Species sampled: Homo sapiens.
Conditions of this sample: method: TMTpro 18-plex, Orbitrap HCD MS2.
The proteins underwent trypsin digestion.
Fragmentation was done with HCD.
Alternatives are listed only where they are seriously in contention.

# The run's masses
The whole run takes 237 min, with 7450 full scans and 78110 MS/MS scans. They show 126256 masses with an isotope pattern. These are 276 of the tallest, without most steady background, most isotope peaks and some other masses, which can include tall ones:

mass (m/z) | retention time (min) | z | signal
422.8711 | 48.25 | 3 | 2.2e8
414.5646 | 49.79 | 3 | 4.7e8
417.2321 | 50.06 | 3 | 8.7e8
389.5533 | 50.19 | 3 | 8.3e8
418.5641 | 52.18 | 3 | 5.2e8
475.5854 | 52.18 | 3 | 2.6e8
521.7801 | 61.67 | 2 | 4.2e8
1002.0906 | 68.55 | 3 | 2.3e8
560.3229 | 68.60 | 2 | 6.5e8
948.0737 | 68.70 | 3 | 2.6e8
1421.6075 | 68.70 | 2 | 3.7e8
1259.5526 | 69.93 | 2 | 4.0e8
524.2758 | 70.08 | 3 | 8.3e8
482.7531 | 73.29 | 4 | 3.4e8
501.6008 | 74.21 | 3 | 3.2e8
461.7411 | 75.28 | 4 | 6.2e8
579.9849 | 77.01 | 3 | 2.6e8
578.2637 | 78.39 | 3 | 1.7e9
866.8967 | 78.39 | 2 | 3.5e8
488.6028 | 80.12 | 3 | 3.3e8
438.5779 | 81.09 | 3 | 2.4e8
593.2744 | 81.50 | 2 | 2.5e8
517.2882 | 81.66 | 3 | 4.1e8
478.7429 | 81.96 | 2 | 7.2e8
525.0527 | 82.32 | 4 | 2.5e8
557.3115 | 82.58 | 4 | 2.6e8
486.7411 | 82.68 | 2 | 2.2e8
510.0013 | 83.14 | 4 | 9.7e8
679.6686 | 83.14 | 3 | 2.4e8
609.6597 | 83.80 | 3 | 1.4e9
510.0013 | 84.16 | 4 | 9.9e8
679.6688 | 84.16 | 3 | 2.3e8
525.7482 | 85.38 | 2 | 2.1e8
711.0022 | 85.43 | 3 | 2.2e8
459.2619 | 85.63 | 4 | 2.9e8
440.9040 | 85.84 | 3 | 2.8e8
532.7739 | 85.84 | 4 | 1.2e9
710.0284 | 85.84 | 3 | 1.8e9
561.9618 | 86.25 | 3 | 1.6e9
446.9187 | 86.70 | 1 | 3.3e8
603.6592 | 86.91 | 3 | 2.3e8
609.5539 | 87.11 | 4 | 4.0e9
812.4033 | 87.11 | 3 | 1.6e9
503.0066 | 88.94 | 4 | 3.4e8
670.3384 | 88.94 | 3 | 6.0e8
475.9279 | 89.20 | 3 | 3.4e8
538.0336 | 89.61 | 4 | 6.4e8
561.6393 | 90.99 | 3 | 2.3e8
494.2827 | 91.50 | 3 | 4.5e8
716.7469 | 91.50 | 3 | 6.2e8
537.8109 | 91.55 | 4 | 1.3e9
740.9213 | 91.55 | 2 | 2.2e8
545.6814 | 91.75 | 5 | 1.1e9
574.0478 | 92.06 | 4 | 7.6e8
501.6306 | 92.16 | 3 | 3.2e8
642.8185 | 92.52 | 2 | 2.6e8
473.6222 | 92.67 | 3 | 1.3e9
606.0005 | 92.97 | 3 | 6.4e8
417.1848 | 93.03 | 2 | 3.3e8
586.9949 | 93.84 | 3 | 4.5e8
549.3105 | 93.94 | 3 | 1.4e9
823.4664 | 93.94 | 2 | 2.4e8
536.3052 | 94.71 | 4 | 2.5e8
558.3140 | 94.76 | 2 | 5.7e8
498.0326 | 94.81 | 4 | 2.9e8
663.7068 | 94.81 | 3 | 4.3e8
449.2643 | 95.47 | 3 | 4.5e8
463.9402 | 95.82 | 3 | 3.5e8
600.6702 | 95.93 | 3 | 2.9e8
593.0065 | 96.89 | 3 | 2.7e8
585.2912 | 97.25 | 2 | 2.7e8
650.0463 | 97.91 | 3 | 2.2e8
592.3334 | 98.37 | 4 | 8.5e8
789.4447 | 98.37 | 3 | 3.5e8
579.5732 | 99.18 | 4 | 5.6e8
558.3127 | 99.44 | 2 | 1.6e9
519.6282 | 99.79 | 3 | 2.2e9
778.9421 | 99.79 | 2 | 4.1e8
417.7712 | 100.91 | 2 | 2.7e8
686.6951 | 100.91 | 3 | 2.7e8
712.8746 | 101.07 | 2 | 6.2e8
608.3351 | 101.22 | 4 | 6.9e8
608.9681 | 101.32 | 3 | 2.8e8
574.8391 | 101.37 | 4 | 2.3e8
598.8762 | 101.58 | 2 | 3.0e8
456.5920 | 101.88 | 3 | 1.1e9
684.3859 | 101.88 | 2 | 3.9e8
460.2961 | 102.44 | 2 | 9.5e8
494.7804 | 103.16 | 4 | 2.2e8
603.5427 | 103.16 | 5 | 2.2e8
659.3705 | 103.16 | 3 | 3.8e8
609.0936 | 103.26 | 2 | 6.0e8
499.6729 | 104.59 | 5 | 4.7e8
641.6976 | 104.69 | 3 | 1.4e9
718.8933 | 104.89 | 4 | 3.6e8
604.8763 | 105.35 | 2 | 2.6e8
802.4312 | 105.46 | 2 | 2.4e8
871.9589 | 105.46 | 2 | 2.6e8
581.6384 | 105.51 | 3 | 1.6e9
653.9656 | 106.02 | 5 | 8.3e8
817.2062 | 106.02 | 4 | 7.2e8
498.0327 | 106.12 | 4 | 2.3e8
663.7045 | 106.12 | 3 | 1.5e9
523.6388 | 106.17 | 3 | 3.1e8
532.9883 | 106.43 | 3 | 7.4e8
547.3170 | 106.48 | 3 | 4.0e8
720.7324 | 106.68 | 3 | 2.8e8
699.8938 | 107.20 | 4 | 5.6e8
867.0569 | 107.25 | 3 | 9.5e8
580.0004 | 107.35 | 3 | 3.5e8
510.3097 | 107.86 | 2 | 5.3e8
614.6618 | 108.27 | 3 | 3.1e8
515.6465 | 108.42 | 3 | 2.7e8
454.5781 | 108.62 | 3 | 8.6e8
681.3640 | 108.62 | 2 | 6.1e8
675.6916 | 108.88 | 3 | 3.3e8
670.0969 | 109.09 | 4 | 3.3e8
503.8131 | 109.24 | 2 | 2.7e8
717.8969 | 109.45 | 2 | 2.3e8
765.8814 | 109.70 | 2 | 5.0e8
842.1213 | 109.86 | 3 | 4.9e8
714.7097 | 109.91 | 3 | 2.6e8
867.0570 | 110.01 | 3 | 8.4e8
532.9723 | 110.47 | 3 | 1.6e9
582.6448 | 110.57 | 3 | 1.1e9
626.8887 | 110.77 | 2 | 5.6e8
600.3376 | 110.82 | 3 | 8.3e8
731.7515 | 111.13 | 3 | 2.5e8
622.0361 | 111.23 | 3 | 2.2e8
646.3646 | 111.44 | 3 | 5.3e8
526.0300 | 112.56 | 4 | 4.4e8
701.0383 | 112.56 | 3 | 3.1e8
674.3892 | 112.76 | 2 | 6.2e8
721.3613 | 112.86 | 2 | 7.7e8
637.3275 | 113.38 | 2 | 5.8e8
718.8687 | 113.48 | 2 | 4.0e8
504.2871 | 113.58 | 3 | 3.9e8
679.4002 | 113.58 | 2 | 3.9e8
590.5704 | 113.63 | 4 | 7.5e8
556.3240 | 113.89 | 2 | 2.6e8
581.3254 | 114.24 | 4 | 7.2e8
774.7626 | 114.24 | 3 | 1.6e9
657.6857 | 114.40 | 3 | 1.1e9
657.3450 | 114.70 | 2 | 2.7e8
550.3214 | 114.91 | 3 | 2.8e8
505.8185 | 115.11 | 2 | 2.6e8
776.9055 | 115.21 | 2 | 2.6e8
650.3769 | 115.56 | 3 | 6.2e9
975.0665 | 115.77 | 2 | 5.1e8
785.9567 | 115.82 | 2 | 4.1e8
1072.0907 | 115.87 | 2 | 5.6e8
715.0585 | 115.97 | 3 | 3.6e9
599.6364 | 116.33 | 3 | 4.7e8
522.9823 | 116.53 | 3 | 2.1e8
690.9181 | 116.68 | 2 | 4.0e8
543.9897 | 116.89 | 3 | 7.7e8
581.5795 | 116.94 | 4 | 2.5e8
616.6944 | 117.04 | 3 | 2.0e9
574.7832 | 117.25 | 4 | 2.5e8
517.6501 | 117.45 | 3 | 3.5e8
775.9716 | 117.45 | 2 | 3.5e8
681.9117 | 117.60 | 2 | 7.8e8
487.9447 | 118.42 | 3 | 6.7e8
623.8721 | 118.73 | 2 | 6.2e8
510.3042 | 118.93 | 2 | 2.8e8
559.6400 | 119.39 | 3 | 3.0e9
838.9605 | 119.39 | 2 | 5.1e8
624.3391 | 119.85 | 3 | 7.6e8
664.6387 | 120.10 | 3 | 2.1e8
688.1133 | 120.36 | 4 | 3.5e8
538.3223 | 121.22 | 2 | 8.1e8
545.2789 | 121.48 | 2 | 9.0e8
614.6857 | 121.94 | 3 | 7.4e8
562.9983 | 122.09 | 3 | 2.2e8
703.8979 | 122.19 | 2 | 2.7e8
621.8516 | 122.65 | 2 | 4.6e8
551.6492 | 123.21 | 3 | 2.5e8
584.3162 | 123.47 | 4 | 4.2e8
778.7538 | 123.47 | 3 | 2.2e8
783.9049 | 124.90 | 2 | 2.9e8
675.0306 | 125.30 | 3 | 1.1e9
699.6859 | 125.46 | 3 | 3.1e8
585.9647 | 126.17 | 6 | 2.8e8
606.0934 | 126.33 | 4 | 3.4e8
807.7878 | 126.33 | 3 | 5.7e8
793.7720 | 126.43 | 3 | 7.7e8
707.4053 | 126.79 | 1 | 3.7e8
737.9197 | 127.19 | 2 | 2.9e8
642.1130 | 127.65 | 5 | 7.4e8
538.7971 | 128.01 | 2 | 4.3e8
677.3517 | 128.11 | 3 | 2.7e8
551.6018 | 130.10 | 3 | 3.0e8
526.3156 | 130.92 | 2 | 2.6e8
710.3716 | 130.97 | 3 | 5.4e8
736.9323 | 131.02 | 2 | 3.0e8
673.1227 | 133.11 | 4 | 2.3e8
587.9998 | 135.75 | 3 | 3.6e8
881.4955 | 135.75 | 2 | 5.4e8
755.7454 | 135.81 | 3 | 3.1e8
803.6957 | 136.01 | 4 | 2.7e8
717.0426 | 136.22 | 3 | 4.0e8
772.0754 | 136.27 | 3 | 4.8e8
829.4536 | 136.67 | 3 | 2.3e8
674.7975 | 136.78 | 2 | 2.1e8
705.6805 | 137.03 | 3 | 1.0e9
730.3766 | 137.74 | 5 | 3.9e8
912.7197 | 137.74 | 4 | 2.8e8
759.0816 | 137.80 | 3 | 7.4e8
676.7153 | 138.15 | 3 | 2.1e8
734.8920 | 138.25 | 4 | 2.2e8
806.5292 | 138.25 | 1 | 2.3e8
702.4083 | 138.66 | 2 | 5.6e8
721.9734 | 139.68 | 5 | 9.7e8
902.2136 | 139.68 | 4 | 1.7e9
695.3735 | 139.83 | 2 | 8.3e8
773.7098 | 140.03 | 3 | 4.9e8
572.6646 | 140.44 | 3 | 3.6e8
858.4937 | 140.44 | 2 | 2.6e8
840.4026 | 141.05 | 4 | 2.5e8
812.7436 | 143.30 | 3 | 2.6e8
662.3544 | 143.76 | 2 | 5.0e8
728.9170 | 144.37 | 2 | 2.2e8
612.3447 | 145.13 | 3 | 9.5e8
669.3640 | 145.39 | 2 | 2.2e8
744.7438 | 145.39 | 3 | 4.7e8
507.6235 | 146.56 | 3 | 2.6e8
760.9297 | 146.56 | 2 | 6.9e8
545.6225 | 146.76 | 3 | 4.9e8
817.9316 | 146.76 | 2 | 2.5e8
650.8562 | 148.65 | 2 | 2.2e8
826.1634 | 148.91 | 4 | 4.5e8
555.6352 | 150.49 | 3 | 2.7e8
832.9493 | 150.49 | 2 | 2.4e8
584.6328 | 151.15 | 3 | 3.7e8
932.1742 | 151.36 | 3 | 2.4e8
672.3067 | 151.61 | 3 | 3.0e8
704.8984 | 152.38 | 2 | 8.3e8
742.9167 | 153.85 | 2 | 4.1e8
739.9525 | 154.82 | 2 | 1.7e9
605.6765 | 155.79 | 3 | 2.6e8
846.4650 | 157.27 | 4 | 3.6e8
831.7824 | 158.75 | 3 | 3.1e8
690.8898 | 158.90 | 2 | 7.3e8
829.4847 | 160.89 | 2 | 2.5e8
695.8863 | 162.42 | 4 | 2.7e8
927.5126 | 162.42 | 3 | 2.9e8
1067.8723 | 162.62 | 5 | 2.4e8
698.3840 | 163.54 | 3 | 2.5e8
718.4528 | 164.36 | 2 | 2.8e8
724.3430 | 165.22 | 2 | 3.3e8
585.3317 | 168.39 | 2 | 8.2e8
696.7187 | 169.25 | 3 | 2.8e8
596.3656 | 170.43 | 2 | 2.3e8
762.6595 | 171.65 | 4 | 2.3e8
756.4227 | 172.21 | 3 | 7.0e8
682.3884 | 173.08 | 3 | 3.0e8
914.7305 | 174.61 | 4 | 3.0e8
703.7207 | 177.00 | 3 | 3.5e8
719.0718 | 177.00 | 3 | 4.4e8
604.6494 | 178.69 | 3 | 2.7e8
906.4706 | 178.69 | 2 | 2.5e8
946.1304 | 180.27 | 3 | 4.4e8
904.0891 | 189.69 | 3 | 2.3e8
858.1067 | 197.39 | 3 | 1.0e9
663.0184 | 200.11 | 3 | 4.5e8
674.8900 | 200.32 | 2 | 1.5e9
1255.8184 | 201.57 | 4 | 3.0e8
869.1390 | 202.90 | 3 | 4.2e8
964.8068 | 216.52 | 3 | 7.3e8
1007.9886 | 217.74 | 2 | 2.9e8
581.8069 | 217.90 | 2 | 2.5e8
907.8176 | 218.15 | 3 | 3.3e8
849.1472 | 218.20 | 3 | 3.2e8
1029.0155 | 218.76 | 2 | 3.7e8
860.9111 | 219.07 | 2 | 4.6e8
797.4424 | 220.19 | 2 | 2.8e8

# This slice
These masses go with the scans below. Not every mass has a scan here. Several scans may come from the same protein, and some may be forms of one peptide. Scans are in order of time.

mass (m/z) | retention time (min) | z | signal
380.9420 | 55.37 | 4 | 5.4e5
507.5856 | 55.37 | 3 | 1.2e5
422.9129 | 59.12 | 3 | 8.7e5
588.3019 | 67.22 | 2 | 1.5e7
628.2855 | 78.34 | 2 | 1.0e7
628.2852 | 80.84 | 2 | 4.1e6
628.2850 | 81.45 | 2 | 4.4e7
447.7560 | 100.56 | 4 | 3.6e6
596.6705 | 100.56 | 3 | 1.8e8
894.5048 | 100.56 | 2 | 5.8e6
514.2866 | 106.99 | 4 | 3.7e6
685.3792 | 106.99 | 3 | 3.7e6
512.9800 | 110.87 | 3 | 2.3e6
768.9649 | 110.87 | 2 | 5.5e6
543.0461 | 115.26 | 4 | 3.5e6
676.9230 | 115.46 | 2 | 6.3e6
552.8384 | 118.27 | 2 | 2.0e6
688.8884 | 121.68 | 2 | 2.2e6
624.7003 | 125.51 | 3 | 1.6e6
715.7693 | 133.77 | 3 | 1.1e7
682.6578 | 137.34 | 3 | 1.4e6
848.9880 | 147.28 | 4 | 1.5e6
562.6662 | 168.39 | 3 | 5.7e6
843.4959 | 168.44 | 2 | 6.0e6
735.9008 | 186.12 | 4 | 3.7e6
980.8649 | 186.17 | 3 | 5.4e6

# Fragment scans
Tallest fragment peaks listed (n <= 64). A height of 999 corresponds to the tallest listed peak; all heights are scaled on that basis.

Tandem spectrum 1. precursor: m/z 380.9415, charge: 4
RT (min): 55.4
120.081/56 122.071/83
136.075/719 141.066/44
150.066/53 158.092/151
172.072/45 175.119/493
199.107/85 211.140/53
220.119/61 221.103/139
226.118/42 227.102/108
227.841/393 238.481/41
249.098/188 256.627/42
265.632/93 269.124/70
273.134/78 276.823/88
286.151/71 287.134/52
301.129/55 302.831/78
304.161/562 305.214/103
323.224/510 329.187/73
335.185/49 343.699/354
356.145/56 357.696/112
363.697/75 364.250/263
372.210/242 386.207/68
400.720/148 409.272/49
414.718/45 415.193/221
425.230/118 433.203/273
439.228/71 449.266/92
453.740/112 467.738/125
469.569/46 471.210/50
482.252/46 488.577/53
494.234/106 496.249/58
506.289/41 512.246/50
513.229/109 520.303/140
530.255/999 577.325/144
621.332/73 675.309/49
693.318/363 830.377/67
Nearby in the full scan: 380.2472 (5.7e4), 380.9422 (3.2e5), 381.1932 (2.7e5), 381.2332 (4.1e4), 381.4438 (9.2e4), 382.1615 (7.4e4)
Ions assigned: y(1) = 175.119; y(2) = 304.161; y(3) = 433.203; y(4) = 530.255; y(4)²⁺ = 265.632; y(5) = 693.318; y(6) = 830.377; b(6)²⁺ = 414.718; b(7)²⁺ = 496.249; y(1)-NH3 = 158.092; y(2)-H2O = 286.151; y(2)-NH3 = 287.134; y(3)-H2O = 415.193; y(4)-H2O = 512.246; y(4)-NH3 = 513.229; y(4)-H2O²⁺ = 256.627; y(5)-H2O = 675.309; y(7)-NH3²⁺ = 471.210; internal PE-CO = 199.107; internal PE = 227.102; internal HY-CO = 273.134; internal HY = 301.129; internal PEE = 356.145; Y immonium = 136.075; whole tag = 305.214
Proposed sequence: [+304.2071]-GGGSQHYPEER
Estimated probability: 99%

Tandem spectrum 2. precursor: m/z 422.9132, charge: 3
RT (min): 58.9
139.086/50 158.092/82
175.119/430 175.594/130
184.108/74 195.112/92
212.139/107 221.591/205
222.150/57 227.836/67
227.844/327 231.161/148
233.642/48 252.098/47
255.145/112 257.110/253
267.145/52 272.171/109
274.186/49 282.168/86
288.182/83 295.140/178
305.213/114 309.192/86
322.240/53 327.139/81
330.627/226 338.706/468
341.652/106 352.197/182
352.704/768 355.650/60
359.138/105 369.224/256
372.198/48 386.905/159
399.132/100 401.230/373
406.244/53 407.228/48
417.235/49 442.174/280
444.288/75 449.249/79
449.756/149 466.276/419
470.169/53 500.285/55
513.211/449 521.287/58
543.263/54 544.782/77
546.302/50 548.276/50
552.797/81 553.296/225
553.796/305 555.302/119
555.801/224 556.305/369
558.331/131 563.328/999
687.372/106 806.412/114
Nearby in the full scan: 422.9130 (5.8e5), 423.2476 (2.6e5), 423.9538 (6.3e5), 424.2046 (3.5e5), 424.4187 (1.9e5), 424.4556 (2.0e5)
Ions assigned: y(1) = 175.119; y(2) = 272.171; y(3) = 369.224; y(4) = 466.276; y(4)²⁺ = 233.642; y(5) = 563.328; y(5)²⁺ = 282.168; y(7) = 806.412; b(1)²⁺ = 231.161; b(2)²⁺ = 288.182; b(3)²⁺ = 352.704; b(4)²⁺ = 401.230; b(5)²⁺ = 449.756; y(1)-NH3 = 158.092; y(2)-NH3 = 255.145; y(3)-NH3 = 352.197; y(4)-NH3 = 449.249; y(5)-NH3 = 546.302; b(2)-NH3 = 558.331; b(3)-NH3 = 687.372; precursor-NH3³⁺ = 417.235; internal PP = 195.112; whole tag = 305.213
Proposed sequence: [+304.2071]-RNEPPPPR
Estimated probability: 99%

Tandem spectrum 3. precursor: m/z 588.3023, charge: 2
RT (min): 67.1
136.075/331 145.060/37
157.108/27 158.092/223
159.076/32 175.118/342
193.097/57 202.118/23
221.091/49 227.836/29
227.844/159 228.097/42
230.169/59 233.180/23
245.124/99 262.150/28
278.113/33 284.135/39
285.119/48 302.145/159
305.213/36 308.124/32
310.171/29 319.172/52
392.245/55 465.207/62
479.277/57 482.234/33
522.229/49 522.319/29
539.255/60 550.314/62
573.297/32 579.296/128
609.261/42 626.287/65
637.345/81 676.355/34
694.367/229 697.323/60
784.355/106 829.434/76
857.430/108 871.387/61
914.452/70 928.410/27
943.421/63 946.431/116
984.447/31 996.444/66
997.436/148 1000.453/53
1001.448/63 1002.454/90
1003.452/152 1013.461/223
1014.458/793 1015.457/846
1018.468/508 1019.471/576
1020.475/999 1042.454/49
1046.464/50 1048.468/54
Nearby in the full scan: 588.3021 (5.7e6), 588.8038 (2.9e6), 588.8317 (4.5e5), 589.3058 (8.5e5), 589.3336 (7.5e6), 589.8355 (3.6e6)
Ions assigned: y(1) = 175.118; y(2) = 262.150; y(3) = 319.172; y(4) = 482.234; y(5) = 539.255; y(6) = 626.287; y(7) = 697.323; y(8) = 784.355; b(1) = 392.245; b(2) = 479.277; b(3) = 550.314; b(4) = 637.345; b(5) = 694.367; b(6) = 857.430; b(7) = 914.452; y(1)-H2O = 157.108; y(1)-NH3 = 158.092; y(2)-NH3 = 245.124; y(3)-NH3 = 302.145; y(4)-NH3 = 465.207; y(5)-NH3 = 522.229; y(6)-NH3 = 609.261; b(5)-H2O = 676.355; a(3) = 522.319; a(6) = 829.434; precursor-H2O²⁺ = 579.296; internal GYG = 278.113; internal SGY = 308.124; Y immonium = 136.075; whole tag = 305.213
Proposed sequence: [+304.2071]-SSASGYGSR
Estimated probability: 99%

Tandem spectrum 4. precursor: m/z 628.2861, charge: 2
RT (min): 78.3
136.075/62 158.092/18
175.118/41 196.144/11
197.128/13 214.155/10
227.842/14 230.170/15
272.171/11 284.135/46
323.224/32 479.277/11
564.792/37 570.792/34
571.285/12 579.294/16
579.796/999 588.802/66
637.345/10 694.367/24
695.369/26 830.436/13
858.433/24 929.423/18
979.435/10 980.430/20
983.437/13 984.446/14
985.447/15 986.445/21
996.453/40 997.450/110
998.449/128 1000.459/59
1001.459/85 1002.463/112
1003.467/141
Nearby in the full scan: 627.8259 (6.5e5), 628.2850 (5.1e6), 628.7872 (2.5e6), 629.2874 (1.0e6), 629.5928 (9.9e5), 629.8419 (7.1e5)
Against scan 3, this peptide measures about 79.97 Da heavier. Recurring here: scan 3's b(2), b(4), b(5) and y(1).
Ions assigned: y(1) = 175.118; b(2) = 479.277; b(4) = 637.345; b(5) = 694.367; y(1)-NH3 = 158.092; precursor-H3PO4²⁺ = 579.294; Y immonium = 136.075
Proposed sequence: [+304.2071]-SSASGYGS[+79.9663]R
Estimated probability: 55%
Other possibilities: [+304.2071]-SSASGY[+79.9663]GSR (confidence 35%)

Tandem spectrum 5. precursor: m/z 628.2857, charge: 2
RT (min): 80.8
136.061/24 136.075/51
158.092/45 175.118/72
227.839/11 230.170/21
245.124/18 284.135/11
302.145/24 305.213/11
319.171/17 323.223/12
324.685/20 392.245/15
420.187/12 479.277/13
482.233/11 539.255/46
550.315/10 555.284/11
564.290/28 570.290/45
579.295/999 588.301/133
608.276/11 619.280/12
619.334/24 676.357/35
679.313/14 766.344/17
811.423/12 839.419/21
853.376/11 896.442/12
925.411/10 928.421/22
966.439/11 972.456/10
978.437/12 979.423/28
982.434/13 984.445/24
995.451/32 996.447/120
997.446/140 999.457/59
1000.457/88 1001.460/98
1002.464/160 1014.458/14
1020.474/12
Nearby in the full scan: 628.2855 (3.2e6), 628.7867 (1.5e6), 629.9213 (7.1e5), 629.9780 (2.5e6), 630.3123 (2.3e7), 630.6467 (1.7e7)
Against scan 3, the neutral mass is about 79.97 Da heavier. Shared peaks include scan 3's b(1), b(2), b(3), y(1), y(3), y(4) and y(5).
Ions assigned: y(1) = 175.118; y(3) = 319.171; y(4) = 482.233; y(5) = 539.255; b(1) = 392.245; b(2) = 479.277; b(3) = 550.315; y(1)-NH3 = 158.092; y(2)-NH3 = 245.124; y(3)-NH3 = 302.145; y(6)-H3PO4 = 608.276; y(7)-H3PO4 = 679.313; y(8)-H3PO4 = 766.344; b(4)-H3PO4 = 619.334; b(5)-H3PO4 = 676.357; b(6)-H3PO4 = 839.419; b(7)-H3PO4 = 896.442; precursor-H3PO4²⁺ = 579.295; precursor-H2O²⁺ = 619.280; Y immonium = 136.075; whole tag = 305.213
Proposed sequence: [+304.2071]-SSAS[+79.9663]GYGSR
Estimated probability: 99%

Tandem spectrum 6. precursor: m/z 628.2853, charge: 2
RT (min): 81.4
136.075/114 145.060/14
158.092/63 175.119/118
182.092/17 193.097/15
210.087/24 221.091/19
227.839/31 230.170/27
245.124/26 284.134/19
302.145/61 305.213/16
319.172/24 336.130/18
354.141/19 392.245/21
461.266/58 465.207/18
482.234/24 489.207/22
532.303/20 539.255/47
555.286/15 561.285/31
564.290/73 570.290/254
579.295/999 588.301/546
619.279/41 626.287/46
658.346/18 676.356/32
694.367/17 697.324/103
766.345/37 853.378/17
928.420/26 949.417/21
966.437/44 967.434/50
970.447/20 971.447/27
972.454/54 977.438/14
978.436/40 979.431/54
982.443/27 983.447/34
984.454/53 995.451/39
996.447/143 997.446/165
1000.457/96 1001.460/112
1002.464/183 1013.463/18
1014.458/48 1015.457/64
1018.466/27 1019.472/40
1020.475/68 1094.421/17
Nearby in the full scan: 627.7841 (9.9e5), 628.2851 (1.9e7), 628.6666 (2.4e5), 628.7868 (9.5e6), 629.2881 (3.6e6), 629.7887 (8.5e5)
The same precursor as scan 5. A modification may sit on another residue here, which would move the fragments between the two sites. Shared peaks include scan 5's b(1), y(1), y(3), y(4) and y(5).
Ions assigned: y(1) = 175.119; y(3) = 319.172; y(4) = 482.234; y(5) = 539.255; y(6) = 626.287; y(7) = 697.324; b(1) = 392.245; y(1)-NH3 = 158.092; y(2)-NH3 = 245.124; y(3)-NH3 = 302.145; y(4)-NH3 = 465.207; y(8)-H3PO4 = 766.345; b(2)-H3PO4 = 461.266; b(3)-H3PO4 = 532.303; b(5)-H3PO4 = 676.356; precursor-H3PO4²⁺ = 579.295; precursor-H2O²⁺ = 619.279; internal SG = 145.060; internal GY-CO = 193.097; internal GY = 221.091; Y immonium = 136.075; whole tag = 305.213
Proposed sequence: [+304.2071]-SS[+79.9663]ASGYGSR
Estimated probability: 98%

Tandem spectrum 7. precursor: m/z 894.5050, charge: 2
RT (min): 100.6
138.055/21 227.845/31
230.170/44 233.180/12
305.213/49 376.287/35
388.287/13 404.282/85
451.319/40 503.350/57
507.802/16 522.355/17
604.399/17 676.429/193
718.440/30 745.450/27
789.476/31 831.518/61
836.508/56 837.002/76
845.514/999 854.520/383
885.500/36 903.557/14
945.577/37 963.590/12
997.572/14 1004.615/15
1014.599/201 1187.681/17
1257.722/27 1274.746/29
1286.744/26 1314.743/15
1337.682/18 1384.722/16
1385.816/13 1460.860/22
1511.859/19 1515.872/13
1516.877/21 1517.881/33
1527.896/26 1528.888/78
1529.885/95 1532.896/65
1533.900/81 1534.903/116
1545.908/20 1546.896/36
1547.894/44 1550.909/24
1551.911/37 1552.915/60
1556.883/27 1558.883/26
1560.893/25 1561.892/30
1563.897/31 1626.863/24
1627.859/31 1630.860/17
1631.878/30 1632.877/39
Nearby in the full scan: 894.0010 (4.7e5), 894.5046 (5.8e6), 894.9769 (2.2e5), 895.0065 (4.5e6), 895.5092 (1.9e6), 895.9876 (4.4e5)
Ions assigned: y(1) = 451.319; y(2) = 522.355; y(4) = 676.429; y(10) = 1384.722; b(1) = 404.282; b(2) = 503.350; b(3) = 604.399; b(4) = 718.440; b(5) = 789.476; b(6) = 945.577; b(10) = 1337.682; y(5)-H3PO4 = 745.450; y(9)-H3PO4 = 1187.681; y(10)-H3PO4 = 1286.744; b(7)-H3PO4 = 1014.599; b(7)-H3PO4²⁺ = 507.802; a(1) = 376.287; precursor-H3PO4²⁺ = 845.514; precursor-H2O²⁺ = 885.500; whole tag = 305.213
Proposed sequence: [+304.2071]-VVTNARS[+79.9663]PGAK[+304.2071]
Estimated probability: 99%

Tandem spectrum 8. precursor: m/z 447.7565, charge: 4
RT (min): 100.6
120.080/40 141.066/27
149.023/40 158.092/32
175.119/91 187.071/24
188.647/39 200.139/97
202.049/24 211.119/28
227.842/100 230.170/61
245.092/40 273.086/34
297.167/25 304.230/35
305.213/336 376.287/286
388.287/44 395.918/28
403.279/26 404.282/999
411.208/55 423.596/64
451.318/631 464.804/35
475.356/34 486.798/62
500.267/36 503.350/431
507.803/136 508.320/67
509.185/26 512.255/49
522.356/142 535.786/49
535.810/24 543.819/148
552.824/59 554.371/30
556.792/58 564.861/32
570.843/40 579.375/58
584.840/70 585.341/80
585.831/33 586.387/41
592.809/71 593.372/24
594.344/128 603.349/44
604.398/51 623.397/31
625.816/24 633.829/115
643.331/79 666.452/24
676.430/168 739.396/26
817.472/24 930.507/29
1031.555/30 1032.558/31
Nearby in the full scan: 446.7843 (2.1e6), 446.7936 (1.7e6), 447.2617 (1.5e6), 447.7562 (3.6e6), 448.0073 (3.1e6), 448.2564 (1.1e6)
The same neutral mass as scan 7, in a different charge state and at about the same time. Recurring here: that scan's b(1), b(2), b(3), y(1), y(2) and y(4).
Ions assigned: y(1) = 451.318; y(2) = 522.356; y(3) = 579.375; y(4) = 676.430; y(6)²⁺ = 500.267; y(7)²⁺ = 535.786; y(8)²⁺ = 592.809; y(9)²⁺ = 643.331; b(1) = 404.282; b(2) = 503.350; b(3) = 604.398; b(7)²⁺ = 556.792; b(9)²⁺ = 633.829; y(7)-H3PO4²⁺ = 486.798; y(8)-H3PO4²⁺ = 543.819; y(9)-H3PO4²⁺ = 594.344; b(3)-H2O = 586.387; b(7)-H3PO4²⁺ = 507.803; b(9)-H3PO4²⁺ = 584.840; a(1) = 376.287; a(2) = 475.356; internal NARS[+79.9663] = 509.185; whole tag = 305.213; b(9)-H3PO4²⁺ M+1 = 585.341
Proposed sequence: [+304.2071]-VVTNARS[+79.9663]PGAK[+304.2071]
Estimated probability: 99%

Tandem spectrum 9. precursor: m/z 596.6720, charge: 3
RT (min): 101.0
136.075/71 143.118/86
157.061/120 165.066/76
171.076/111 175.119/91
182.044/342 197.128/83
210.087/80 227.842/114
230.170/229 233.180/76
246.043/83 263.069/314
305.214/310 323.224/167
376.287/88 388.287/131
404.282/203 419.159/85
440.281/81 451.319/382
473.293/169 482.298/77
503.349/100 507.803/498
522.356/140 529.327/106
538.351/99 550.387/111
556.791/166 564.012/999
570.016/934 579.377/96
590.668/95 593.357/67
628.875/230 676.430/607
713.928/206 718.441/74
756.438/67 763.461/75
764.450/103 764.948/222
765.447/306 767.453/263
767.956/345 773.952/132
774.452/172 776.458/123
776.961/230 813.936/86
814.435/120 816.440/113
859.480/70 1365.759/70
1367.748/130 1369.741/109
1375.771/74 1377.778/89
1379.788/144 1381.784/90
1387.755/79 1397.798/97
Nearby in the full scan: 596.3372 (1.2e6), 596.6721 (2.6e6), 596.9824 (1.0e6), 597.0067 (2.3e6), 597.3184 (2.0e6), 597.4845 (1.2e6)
Same neutral mass as scan 7, at another charge and at about the same time. Shared peaks include that scan's b(1), b(2), b(4), y(1), y(2) and y(4).
Ions assigned: y(1) = 451.319; y(2) = 522.356; y(3) = 579.377; y(4) = 676.430; b(1) = 404.282; b(2) = 503.349; b(4) = 718.441; b(6)²⁺ = 473.293; b(7)²⁺ = 556.791; b(7)-H3PO4²⁺ = 507.803; a(1) = 376.287; precursor-H3PO4³⁺ = 564.012; precursor-H2O³⁺ = 590.668; whole tag = 305.214
Proposed sequence: [+304.2071]-VVTNARS[+79.9663]PGAK[+304.2071]
Estimated probability: 98%

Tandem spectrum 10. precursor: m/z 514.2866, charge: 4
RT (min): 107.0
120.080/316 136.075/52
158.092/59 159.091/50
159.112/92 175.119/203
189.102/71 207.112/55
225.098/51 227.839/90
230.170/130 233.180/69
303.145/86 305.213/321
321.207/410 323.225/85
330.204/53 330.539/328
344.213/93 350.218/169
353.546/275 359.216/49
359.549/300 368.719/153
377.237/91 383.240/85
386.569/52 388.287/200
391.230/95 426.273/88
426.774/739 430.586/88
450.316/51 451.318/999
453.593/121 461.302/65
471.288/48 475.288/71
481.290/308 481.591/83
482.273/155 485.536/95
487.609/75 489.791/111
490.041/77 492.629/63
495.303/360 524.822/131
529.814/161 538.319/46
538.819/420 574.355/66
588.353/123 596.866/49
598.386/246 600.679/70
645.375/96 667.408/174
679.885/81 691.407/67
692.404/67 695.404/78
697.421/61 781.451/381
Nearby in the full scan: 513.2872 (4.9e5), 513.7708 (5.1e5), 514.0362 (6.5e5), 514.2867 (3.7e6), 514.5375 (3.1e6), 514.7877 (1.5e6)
Ions assigned: y(1) = 451.318; y(2) = 598.386; b(2)²⁺ = 426.774; b(3)²⁺ = 495.303; b(3)³⁺ = 330.539; b(4)²⁺ = 538.819; b(4)³⁺ = 359.549; b(5)²⁺ = 588.353; b(6)²⁺ = 645.375; b(6)³⁺ = 430.586; y(3)-H3PO4 = 667.408; y(4)-H3PO4 = 781.451; y(4)-H3PO4²⁺ = 391.230; b(4)-H2O²⁺ = 529.814; b(7)-H3PO4²⁺ = 679.885; precursor-H3PO4⁴⁺ = 489.791; internal HS = 225.098; F immonium = 120.080; whole tag = 305.213; precursor-H3PO4⁴⁺ M+1 = 490.041
Proposed sequence: [+304.2071]-K[+304.2071]DHSVNS[+79.9663]FK[+304.2071]
Estimated probability: 99%

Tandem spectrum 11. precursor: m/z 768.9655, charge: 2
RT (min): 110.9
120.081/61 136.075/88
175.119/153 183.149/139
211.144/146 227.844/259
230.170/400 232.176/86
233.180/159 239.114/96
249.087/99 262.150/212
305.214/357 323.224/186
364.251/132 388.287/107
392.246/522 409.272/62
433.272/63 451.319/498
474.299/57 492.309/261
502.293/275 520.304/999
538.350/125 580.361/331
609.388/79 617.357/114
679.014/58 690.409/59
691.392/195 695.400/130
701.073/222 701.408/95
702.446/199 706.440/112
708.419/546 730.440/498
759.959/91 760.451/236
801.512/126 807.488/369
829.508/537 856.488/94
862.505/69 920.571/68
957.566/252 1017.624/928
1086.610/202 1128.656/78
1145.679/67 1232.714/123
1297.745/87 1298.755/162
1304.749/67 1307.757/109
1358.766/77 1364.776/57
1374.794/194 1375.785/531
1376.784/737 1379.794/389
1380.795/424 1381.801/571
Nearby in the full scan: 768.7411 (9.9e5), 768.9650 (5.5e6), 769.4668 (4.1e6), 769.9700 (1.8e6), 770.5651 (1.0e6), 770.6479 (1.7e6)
Ions assigned: y(1) = 451.319; y(2) = 580.361; y(3) = 708.419; y(4) = 807.488; y(5) = 920.571; y(6) = 1017.624; y(7) = 1145.679; b(1) = 392.246; b(2) = 520.304; b(3) = 617.357; b(4) = 730.440; b(5) = 829.508; b(6) = 957.566; b(7) = 1086.610; y(3)-H2O = 690.409; y(3)-NH3 = 691.392; y(7)-NH3 = 1128.656; b(2)-H2O = 502.293; a(1) = 364.251; a(2) = 492.309; a(4) = 702.446; a(5) = 801.512; precursor-H2O²⁺ = 759.959; precursor-NH3²⁺ = 760.451; internal PL-CO = 183.149; internal PL = 211.144; whole tag = 305.214
Proposed sequence: [+304.2071]-SQPLVQEK[+304.2071]
Estimated probability: 99%

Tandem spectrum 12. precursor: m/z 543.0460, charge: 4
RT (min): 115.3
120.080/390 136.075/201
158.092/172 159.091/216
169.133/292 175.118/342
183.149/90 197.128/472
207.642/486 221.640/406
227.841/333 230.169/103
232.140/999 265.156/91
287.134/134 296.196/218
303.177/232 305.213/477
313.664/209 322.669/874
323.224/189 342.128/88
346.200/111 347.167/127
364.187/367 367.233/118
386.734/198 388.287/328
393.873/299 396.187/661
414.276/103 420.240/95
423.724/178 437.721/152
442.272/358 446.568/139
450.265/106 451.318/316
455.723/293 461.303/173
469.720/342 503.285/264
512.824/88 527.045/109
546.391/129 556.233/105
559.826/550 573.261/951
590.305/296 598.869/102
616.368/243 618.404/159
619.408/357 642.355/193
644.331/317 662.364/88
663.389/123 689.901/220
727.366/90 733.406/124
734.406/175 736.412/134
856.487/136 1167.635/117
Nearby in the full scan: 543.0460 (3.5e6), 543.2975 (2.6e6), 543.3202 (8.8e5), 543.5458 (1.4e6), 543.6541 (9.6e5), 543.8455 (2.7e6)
Ions assigned: y(1) = 175.118; y(2) = 232.140; y(3) = 347.167; y(5) = 573.261; y(5)²⁺ = 287.134; y(6)²⁺ = 503.285; y(7)²⁺ = 559.826; y(8)²⁺ = 616.368; y(9)²⁺ = 689.901; b(1) = 442.272; b(1)²⁺ = 221.640; b(2)²⁺ = 265.156; b(3) = 644.331; b(3)²⁺ = 322.669; b(4)²⁺ = 396.187; b(5)²⁺ = 469.720; y(1)-NH3 = 158.092; y(5)-NH3 = 556.233; b(3)-H2O²⁺ = 313.664; b(4)-CH4SO = 727.366; a(1) = 414.276; precursor-CH4SO⁴⁺ = 527.045; internal PED = 342.128; internal LK[+304.2071] = 546.391; F immonium = 120.080; whole tag = 305.213
Proposed sequence: [+304.2071]-HSDM[+15.9949]FLLK[+304.2071]PEDGR
Estimated probability: 99%

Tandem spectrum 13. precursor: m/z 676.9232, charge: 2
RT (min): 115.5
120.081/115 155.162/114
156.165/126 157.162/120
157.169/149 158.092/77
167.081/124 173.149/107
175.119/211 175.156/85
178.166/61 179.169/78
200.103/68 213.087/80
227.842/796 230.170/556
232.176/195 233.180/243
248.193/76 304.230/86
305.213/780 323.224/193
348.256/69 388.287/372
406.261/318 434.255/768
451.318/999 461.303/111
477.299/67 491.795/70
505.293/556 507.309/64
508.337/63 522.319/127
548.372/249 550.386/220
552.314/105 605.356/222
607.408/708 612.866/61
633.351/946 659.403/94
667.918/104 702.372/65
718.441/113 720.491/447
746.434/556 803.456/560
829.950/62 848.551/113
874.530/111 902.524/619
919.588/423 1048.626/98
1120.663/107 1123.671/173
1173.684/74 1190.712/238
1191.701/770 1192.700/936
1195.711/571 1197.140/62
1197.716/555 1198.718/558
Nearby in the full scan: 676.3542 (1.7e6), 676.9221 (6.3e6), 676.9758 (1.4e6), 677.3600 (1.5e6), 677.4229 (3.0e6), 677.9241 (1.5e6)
Ions assigned: y(1) = 451.318; y(2) = 550.386; y(3) = 607.408; y(4) = 720.491; y(5) = 848.551; y(6) = 919.588; b(1) = 434.255; b(2) = 505.293; b(3) = 633.351; b(4) = 746.434; b(5) = 803.456; b(6) = 902.524; a(1) = 406.261; a(2) = 477.299; a(3) = 605.356; a(4) = 718.441; a(6) = 874.530; precursor-H2O²⁺ = 667.918; internal AQ = 200.103; whole tag = 305.213
Proposed sequence: [+304.2071]-EAQLGVK[+304.2071]
Estimated probability: 99%

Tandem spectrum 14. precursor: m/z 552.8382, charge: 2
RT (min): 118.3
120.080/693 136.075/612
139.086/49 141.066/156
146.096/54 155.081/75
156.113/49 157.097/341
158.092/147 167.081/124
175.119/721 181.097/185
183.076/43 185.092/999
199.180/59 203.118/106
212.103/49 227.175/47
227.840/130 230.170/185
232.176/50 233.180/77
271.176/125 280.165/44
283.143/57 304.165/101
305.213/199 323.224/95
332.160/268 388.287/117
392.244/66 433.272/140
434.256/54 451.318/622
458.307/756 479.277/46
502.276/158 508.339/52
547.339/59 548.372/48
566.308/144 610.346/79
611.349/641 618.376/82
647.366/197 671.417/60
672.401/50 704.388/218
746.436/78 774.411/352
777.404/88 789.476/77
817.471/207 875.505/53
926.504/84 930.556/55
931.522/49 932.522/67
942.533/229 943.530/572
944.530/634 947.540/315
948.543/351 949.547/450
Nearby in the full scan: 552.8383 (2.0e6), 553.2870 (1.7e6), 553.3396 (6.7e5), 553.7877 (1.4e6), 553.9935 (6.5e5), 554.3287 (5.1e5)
Ions assigned: y(1) = 175.119; y(4) = 458.307; y(6) = 672.401; b(1) = 433.272; b(3) = 647.366; b(4) = 704.388; b(5) = 817.471; b(6) = 930.556; y(1)-NH3 = 158.092; y(2)-NH3 = 271.176; a(5) = 789.476; whole tag = 305.213
Proposed sequence: [+304.2071]-QVDGLIR
Estimated probability: 98%

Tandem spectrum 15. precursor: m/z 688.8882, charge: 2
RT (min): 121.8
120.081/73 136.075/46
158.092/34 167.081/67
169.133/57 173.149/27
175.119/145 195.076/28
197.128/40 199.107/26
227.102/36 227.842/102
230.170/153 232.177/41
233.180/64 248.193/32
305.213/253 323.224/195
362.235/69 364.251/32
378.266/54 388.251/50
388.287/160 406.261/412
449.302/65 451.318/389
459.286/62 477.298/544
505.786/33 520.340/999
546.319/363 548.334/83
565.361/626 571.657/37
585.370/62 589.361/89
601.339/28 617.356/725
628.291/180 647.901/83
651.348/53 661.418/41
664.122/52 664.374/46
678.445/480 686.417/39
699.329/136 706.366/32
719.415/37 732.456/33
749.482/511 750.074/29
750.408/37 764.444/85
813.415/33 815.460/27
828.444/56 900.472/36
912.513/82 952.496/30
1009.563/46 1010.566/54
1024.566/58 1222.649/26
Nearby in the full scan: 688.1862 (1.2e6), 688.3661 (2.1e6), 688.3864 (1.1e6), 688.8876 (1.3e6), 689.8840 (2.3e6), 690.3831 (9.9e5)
Ions assigned: y(1) = 451.318; y(2) = 565.361; y(3) = 678.445; y(4) = 749.482; y(5) = 900.472; b(1) = 406.261; b(2) = 477.298; b(3) = 628.291; b(4) = 699.329; y(2)-NH3 = 548.334; y(3)-NH3 = 661.418; y(4)-NH3 = 732.456; b(2)-H2O = 459.286; a(1) = 378.266; a(2) = 449.302; whole tag = 305.213
Proposed sequence: [+304.2071]-TAC[+47.9847]AINK[+304.2071]
Estimated probability: 90%

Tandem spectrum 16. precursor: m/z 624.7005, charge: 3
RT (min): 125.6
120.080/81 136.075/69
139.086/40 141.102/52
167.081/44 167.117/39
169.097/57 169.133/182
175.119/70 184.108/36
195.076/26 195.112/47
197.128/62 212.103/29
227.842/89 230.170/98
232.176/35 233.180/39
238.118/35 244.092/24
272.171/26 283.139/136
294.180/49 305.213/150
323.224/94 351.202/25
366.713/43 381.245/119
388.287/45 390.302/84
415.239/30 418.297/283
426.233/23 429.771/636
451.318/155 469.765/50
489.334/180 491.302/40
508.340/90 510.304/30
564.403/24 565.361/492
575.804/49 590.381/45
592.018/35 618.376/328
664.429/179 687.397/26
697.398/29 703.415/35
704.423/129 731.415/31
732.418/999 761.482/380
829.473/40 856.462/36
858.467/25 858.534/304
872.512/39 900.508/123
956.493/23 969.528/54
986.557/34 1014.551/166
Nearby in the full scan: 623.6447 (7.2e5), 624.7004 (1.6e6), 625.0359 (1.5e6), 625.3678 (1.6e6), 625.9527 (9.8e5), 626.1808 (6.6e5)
Ions assigned: y(1) = 451.318; y(2) = 508.340; y(3) = 565.361; y(4) = 664.429; y(5) = 761.482; y(5)²⁺ = 381.245; y(6) = 858.534; y(6)²⁺ = 429.771; b(1) = 418.297; b(2) = 489.334; b(3) = 618.376; b(4) = 732.418; b(5) = 829.473; b(6) = 900.508; b(7) = 1014.551; a(1) = 390.302; a(3) = 590.381; a(4) = 704.423; a(6) = 872.512; a(7) = 986.557; internal PA-CO = 141.102; internal PP-CO = 167.117; internal PA = 169.097; internal PV-CO = 169.133; internal NP-CO = 184.108; internal PP = 195.112; internal PV = 197.128; internal NP = 212.103; internal EN = 244.092; internal NPA = 283.139; internal PPV = 294.180; internal PPVG = 351.202; whole tag = 305.213
Proposed sequence: [+304.2071]-IAENPANPPVGGK[+304.2071]
Estimated probability: 99%

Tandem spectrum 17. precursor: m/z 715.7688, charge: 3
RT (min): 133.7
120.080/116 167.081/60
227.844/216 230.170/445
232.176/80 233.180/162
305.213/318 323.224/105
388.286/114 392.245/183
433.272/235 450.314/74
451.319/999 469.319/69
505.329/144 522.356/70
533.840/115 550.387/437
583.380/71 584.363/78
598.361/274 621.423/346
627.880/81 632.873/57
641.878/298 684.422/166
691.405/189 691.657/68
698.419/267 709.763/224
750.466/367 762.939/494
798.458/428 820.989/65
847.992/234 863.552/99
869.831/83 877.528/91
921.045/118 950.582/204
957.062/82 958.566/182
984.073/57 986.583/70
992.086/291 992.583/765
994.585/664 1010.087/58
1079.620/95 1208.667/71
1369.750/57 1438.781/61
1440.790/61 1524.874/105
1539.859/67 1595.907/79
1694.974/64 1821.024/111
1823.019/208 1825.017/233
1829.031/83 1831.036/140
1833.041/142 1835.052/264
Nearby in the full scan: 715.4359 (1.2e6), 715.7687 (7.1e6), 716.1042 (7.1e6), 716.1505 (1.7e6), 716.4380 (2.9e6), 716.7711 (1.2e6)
Ions assigned: y(1) = 451.319; y(5) = 863.552; y(6) = 992.583; y(7) = 1079.620; y(8) = 1208.667; y(9)²⁺ = 820.989; b(2) = 505.329; b(3)²⁺ = 469.319; b(4)²⁺ = 533.840; b(6)²⁺ = 641.878; b(10) = 1694.974; b(10)²⁺ = 847.992; b(6)-H2O²⁺ = 632.873; precursor-H2O³⁺ = 709.763; whole tag = 305.213
Proposed sequence: [+304.2071]-TVK[+304.2071]ESEAQRGK[+304.2071]
Estimated probability: 40%

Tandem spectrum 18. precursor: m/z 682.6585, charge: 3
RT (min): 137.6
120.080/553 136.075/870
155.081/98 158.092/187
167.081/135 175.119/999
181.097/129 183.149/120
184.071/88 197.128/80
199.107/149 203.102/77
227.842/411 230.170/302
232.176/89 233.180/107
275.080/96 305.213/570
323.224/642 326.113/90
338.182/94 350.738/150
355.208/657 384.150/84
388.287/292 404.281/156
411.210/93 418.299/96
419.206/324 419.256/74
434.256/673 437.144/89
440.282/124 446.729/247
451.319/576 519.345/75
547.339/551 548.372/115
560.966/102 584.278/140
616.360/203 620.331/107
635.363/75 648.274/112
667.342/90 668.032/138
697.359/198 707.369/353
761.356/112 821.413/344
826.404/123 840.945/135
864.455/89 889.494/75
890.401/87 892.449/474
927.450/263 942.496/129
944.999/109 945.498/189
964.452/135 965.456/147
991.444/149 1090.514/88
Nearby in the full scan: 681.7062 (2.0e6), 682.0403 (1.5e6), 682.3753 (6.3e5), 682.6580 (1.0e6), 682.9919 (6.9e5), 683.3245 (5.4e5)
Ions assigned: y(1) = 175.119; y(3) = 419.206; y(5) = 648.274; y(6) = 761.356; y(7) = 890.401; y(8) = 991.444; b(1) = 434.256; b(2) = 547.339; b(3) = 707.369; b(4) = 821.413; b(5) = 892.449; y(1)-NH3 = 158.092; y(3)-CH4SO = 355.208; y(5)-CH4SO = 584.278; y(6)-CH4SO = 697.359; y(7)-CH4SO = 826.404; y(8)-CH4SO = 927.450; y(9)-CH4SO = 1090.514; a(2) = 519.345; a(5) = 864.455; Y immonium = 136.075; whole tag = 305.213
Proposed sequence: [+304.2071]-EIC[+57.0215]NAYTELNDPM[+15.9949]R
Estimated probability: 99%

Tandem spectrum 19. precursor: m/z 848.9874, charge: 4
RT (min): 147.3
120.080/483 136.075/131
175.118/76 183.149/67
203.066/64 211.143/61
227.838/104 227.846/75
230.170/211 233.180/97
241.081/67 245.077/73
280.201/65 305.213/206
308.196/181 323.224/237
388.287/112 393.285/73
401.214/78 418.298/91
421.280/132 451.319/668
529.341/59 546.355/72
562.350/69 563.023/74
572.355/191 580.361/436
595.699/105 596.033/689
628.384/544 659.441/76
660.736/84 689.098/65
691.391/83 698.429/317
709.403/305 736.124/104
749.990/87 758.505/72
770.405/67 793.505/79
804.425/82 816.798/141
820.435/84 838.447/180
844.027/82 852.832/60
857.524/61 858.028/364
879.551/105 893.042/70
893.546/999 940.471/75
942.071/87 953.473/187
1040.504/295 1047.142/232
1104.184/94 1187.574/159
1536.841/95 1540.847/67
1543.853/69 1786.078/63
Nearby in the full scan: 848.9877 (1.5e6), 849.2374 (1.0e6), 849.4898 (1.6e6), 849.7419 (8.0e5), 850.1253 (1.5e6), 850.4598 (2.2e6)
Ions assigned: y(1) = 451.319; y(2) = 580.361; y(3) = 709.403; y(4) = 838.447; y(5) = 953.473; y(6) = 1040.504; y(7) = 1187.574; y(11)²⁺ = 804.425; b(5)²⁺ = 749.990; b(6)²⁺ = 793.505; b(6)³⁺ = 529.341; b(7)²⁺ = 858.028; b(7)³⁺ = 572.355; b(8) = 1786.078; b(8)²⁺ = 893.546; b(8)³⁺ = 596.033; b(9)²⁺ = 942.071; b(9)³⁺ = 628.384; b(10)³⁺ = 660.736; b(11)²⁺ = 1047.142; b(11)³⁺ = 698.429; b(12)³⁺ = 736.124; y(2)-H2O = 562.350; y(3)-H2O = 691.391; y(4)-H2O = 820.435; internal PL-CO = 183.149; internal SD = 203.066; internal PL = 211.143; internal DE = 245.077; internal PPL = 308.196; internal PPLL = 421.280; F immonium = 120.080; whole tag = 305.213
Proposed sequence: [+304.2071]-K[+304.2071]K[+304.2071]ETVSEAPPLLFSDEEEK[+304.2071]
Estimated probability: 99%

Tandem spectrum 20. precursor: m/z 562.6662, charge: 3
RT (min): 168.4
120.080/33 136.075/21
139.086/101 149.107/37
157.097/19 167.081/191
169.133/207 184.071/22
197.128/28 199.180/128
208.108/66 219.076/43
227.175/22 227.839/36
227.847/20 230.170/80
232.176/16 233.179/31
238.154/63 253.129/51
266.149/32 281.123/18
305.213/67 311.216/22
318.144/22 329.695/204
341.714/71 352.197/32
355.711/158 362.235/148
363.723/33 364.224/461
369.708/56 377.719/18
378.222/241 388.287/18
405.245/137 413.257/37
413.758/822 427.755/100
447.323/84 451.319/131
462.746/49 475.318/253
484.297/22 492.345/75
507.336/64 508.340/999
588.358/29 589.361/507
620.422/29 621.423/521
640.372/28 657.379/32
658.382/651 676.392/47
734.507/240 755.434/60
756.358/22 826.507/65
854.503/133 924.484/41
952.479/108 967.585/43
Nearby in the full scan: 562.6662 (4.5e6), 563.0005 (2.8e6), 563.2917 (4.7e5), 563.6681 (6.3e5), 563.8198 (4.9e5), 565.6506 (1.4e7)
Ions assigned: y(1) = 451.319; y(2) = 508.340; y(3) = 621.423; y(3)²⁺ = 311.216; y(4) = 734.507; b(1) = 362.235; b(2) = 475.318; b(3) = 589.361; b(4) = 756.358; b(6) = 952.479; b(4)-H3PO4 = 658.382; b(5)-H3PO4 = 755.434; b(6)-H3PO4 = 854.503; b(7)-H3PO4 = 967.585; a(2) = 447.323; a(6) = 924.484; internal PV-CO = 169.133; internal PV = 197.128; internal LI-CO = 199.180; internal LI = 227.175; whole tag = 305.213
Proposed sequence: [+304.2071]-GLNS[+79.9663]PVLIGK[+304.2071]
Estimated probability: 99%

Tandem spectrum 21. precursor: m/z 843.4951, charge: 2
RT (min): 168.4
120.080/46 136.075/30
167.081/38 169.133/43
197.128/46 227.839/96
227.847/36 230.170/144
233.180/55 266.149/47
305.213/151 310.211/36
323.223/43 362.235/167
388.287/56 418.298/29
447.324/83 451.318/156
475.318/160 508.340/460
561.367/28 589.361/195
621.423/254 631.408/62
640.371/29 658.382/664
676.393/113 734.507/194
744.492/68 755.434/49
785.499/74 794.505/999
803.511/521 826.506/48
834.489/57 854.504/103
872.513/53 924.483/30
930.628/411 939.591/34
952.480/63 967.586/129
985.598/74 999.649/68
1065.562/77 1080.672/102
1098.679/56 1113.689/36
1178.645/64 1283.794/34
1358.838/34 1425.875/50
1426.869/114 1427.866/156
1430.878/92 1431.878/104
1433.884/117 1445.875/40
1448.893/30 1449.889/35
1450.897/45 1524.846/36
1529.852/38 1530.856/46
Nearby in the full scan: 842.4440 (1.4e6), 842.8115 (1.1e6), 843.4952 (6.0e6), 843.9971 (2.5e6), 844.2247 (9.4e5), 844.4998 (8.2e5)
Same neutral mass as scan 20, at another charge and at about the same time. The peaks in common include scan 20's b(1), b(2), b(3), b(6), y(1), y(2), y(3) and y(4).
Ions assigned: y(1) = 451.318; y(2) = 508.340; y(3) = 621.423; y(4) = 734.507; y(6) = 930.628; b(1) = 362.235; b(2) = 475.318; b(3) = 589.361; b(6) = 952.480; b(7) = 1065.562; b(8) = 1178.645; y(7)-H3PO4 = 999.649; y(8)-H3PO4 = 1113.689; b(4)-H3PO4 = 658.382; b(5)-H3PO4 = 755.434; b(6)-H3PO4 = 854.504; b(7)-H3PO4 = 967.586; b(8)-H3PO4 = 1080.672; a(2) = 447.324; a(3) = 561.367; a(6) = 924.483; precursor-H3PO4²⁺ = 794.505; precursor-H2O²⁺ = 834.489; internal PV-CO = 169.133; internal PV = 197.128; internal PVL = 310.211; whole tag = 305.213
Proposed sequence: [+304.2071]-GLNS[+79.9663]PVLIGK[+304.2071]
Estimated probability: 99%

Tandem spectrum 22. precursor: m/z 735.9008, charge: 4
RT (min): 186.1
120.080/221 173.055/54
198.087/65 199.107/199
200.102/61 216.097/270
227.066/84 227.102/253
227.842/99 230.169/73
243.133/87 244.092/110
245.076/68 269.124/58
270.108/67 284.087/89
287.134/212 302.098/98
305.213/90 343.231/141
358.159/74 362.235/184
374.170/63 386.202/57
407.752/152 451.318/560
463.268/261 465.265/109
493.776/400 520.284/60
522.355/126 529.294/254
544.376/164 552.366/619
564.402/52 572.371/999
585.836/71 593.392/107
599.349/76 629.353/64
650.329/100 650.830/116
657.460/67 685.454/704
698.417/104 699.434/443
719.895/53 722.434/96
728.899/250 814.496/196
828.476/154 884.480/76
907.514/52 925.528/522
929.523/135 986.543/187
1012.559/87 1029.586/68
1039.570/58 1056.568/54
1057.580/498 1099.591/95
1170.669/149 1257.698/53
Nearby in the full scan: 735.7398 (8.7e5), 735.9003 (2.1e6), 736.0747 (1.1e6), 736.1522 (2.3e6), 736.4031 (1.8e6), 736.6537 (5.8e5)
Ions assigned: y(1) = 451.318; y(2) = 552.366; y(3) = 699.434; y(4) = 828.476; y(5) = 925.528; y(5)²⁺ = 463.268; y(6) = 1012.559; y(7) = 1099.591; b(1) = 362.235; b(3) = 572.371; b(4) = 685.454; b(5) = 814.496; b(6) = 929.523; b(7) = 986.543; b(8) = 1057.580; b(9) = 1170.669; b(10) = 1257.698; y(5)-H2O = 907.514; b(8)-H2O = 1039.570; a(3) = 544.376; a(4) = 657.460; a(8) = 1029.586; internal DG = 173.055; internal SQ-H2O = 198.087; internal PE-CO = 199.107; internal QA = 200.102; internal SQ = 216.097; internal ED-H2O = 227.066; internal PE = 227.102; internal LE = 243.133; internal DGA = 244.092; internal ED = 245.076; internal SQA-H2O = 269.124; internal EDG-H2O = 284.087; internal SQA = 287.134; internal EDG = 302.098; internal LED = 358.159; internal PEF = 374.170; internal SQAV = 386.202; F immonium = 120.080; whole tag = 305.213
Proposed sequence: [+304.2071]-GPLLEDGALSQAVSAGASSPEFTK[+304.2071]
Estimated probability: 99%
Probable co-eluting peptide: [+304.2071]-FFVADTANEALEAAK[+304.2071], 3+, precursor 735.74. Ions: y(2) = 522.355; y(3) = 593.392; b(2) = 599.349; b(3) = 698.417; y(4) = 722.434; b(5) = 884.480; b(7) = 1056.568

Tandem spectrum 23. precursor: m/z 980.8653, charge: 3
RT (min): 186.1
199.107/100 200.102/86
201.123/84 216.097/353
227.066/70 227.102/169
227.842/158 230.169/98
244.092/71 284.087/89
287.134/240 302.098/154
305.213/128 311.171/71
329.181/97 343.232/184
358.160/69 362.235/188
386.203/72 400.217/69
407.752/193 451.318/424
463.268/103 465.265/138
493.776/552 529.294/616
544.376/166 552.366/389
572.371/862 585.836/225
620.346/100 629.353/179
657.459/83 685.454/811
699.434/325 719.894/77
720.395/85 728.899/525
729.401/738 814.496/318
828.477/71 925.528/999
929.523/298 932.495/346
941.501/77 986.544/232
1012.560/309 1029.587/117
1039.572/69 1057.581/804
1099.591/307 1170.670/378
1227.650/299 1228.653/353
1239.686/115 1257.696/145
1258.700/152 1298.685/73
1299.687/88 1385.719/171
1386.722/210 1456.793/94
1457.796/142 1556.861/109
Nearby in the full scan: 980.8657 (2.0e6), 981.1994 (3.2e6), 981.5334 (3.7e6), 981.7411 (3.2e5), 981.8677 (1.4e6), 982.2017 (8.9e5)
The same neutral mass as scan 22, at another charge and at about the same time. The peaks in common include scan 22's y(1), y(2), y(3), y(4), y(5), y(5)²⁺, y(6) and y(7).
Ions assigned: y(1) = 451.318; y(2) = 552.366; y(3) = 699.434; y(4) = 828.477; y(5) = 925.528; y(5)²⁺ = 463.268; y(6) = 1012.560; y(7) = 1099.591; y(9) = 1227.650; y(10) = 1298.685; y(11) = 1385.719; b(1) = 362.235; b(3) = 572.371; b(4) = 685.454; b(5) = 814.496; b(6) = 929.523; b(7) = 986.544; b(8) = 1057.581; b(9) = 1170.670; b(10) = 1257.696; b(12) = 1456.793; b(8)-H2O = 1039.572; b(10)-H2O = 1239.686; a(3) = 544.376; a(4) = 657.459; a(8) = 1029.587; internal PE-CO = 199.107; internal QA = 200.102; internal LS = 201.123; internal SQ = 216.097; internal PE = 227.102; internal DGA = 244.092; internal EDG-H2O = 284.087; internal SQA = 287.134; internal EDG = 302.098; internal LSQ-H2O = 311.171; internal LSQ = 329.181; internal LED = 358.160; internal SQAV = 386.203; internal ALSQ = 400.217; whole tag = 305.213; y(9) M+1 = 1228.653; b(10) M+1 = 1258.700; y(10) M+1 = 1299.687; y(11) M+1 = 1386.722; b(12) M+1 = 1457.796
Proposed sequence: [+304.2071]-GPLLEDGALSQAVSAGASSPEFTK[+304.2071]
Estimated probability: 99%

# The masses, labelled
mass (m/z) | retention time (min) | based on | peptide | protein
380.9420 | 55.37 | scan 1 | [+304.2071]-GGGSQHYPEER | SLTM
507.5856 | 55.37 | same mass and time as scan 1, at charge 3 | [+304.2071]-GGGSQHYPEER | SLTM
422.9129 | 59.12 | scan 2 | [+304.2071]-RNEPPPPR | SLTM
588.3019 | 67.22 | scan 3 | [+304.2071]-SSASGYGSR | SLTM
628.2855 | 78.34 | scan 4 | [+304.2071]-SSASGYGS[+79.9663]R (site uncertain) | SLTM
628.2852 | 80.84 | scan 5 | [+304.2071]-SSAS[+79.9663]GYGSR | SLTM
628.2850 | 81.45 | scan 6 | [+304.2071]-SS[+79.9663]ASGYGSR | SLTM
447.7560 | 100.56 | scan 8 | [+304.2071]-VVTNARS[+79.9663]PGAK[+304.2071] | SLTM
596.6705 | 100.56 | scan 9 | [+304.2071]-VVTNARS[+79.9663]PGAK[+304.2071] | SLTM
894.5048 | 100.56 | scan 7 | [+304.2071]-VVTNARS[+79.9663]PGAK[+304.2071] | SLTM
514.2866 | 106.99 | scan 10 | [+304.2071]-K[+304.2071]DHSVNS[+79.9663]FK[+304.2071] | WASHC2C
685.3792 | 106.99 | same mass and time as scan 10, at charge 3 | [+304.2071]-K[+304.2071]DHSVNS[+79.9663]FK[+304.2071] | WASHC2C
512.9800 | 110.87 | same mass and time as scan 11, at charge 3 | [+304.2071]-SQPLVQEK[+304.2071] | WASHC2C (or a close relative)
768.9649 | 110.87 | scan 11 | [+304.2071]-SQPLVQEK[+304.2071] | WASHC2C (or a close relative)
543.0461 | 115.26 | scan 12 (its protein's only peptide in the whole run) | [+304.2071]-HSDM[+15.9949]FLLK[+304.2071]PEDGR | KLHDC4 (rests on one peptide)
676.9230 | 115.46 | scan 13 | [+304.2071]-EAQLGVK[+304.2071] | WASHC2C (or a close relative)
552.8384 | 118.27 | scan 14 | [+304.2071]-QVDGLIR | WASHC2C (or a close relative)
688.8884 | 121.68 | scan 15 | [+304.2071]-TAC[+47.9847]AINK[+304.2071] | FAM98A (or a close relative)
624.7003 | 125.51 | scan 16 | [+304.2071]-IAENPANPPVGGK[+304.2071] | WASHC2C (or a close relative)
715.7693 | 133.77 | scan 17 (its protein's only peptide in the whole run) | [+304.2071]-TVK[+304.2071]ESEAQRGK[+304.2071] (only a guess) | PSMG3-AS1, if the peptide is right (rests on one peptide)
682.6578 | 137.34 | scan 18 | [+304.2071]-EIC[+57.0215]NAYTELNDPM[+15.9949]R | KARS1
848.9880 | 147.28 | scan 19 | [+304.2071]-K[+304.2071]K[+304.2071]ETVSEAPPLLFSDEEEK[+304.2071] | WASHC2C (or a close relative)
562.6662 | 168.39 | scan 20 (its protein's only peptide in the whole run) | [+304.2071]-GLNS[+79.9663]PVLIGK[+304.2071] | AASDH (rests on one peptide)
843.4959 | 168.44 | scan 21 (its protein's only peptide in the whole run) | [+304.2071]-GLNS[+79.9663]PVLIGK[+304.2071] | AASDH (rests on one peptide)
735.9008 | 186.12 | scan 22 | [+304.2071]-GPLLEDGALSQAVSAGASSPEFTK[+304.2071] | FAM98A
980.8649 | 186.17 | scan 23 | [+304.2071]-GPLLEDGALSQAVSAGASSPEFTK[+304.2071] | FAM98A

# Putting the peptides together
- Scans 1, 2, 3, 4, 5, 6, 7, 8 and 9: 4 peptides of SAFB-like transcription modulator (SLTM, Q9NWH9). These scans cover residues 415-425, 828-835, 922-930 and 941-951 of its 1034 residues.
- Scans 10, 11, 13, 14, 16 and 19: 6 peptides of WASH complex subunit 2C (WASHC2C, Q9Y4E1). These scans cover residues 64-70, 715-740, 893-900, 906-914 and 1154-1166 of its 1341 residues. 5 of the peptides could also come from a close relative.
- Scans 15, 22 and 23: 2 peptides of Protein FAM98A (FAM98A, Q8NCA5). These scans cover residues 21-44 and 290-296 of its 518 residues. 1 of the peptides could also come from a close relative.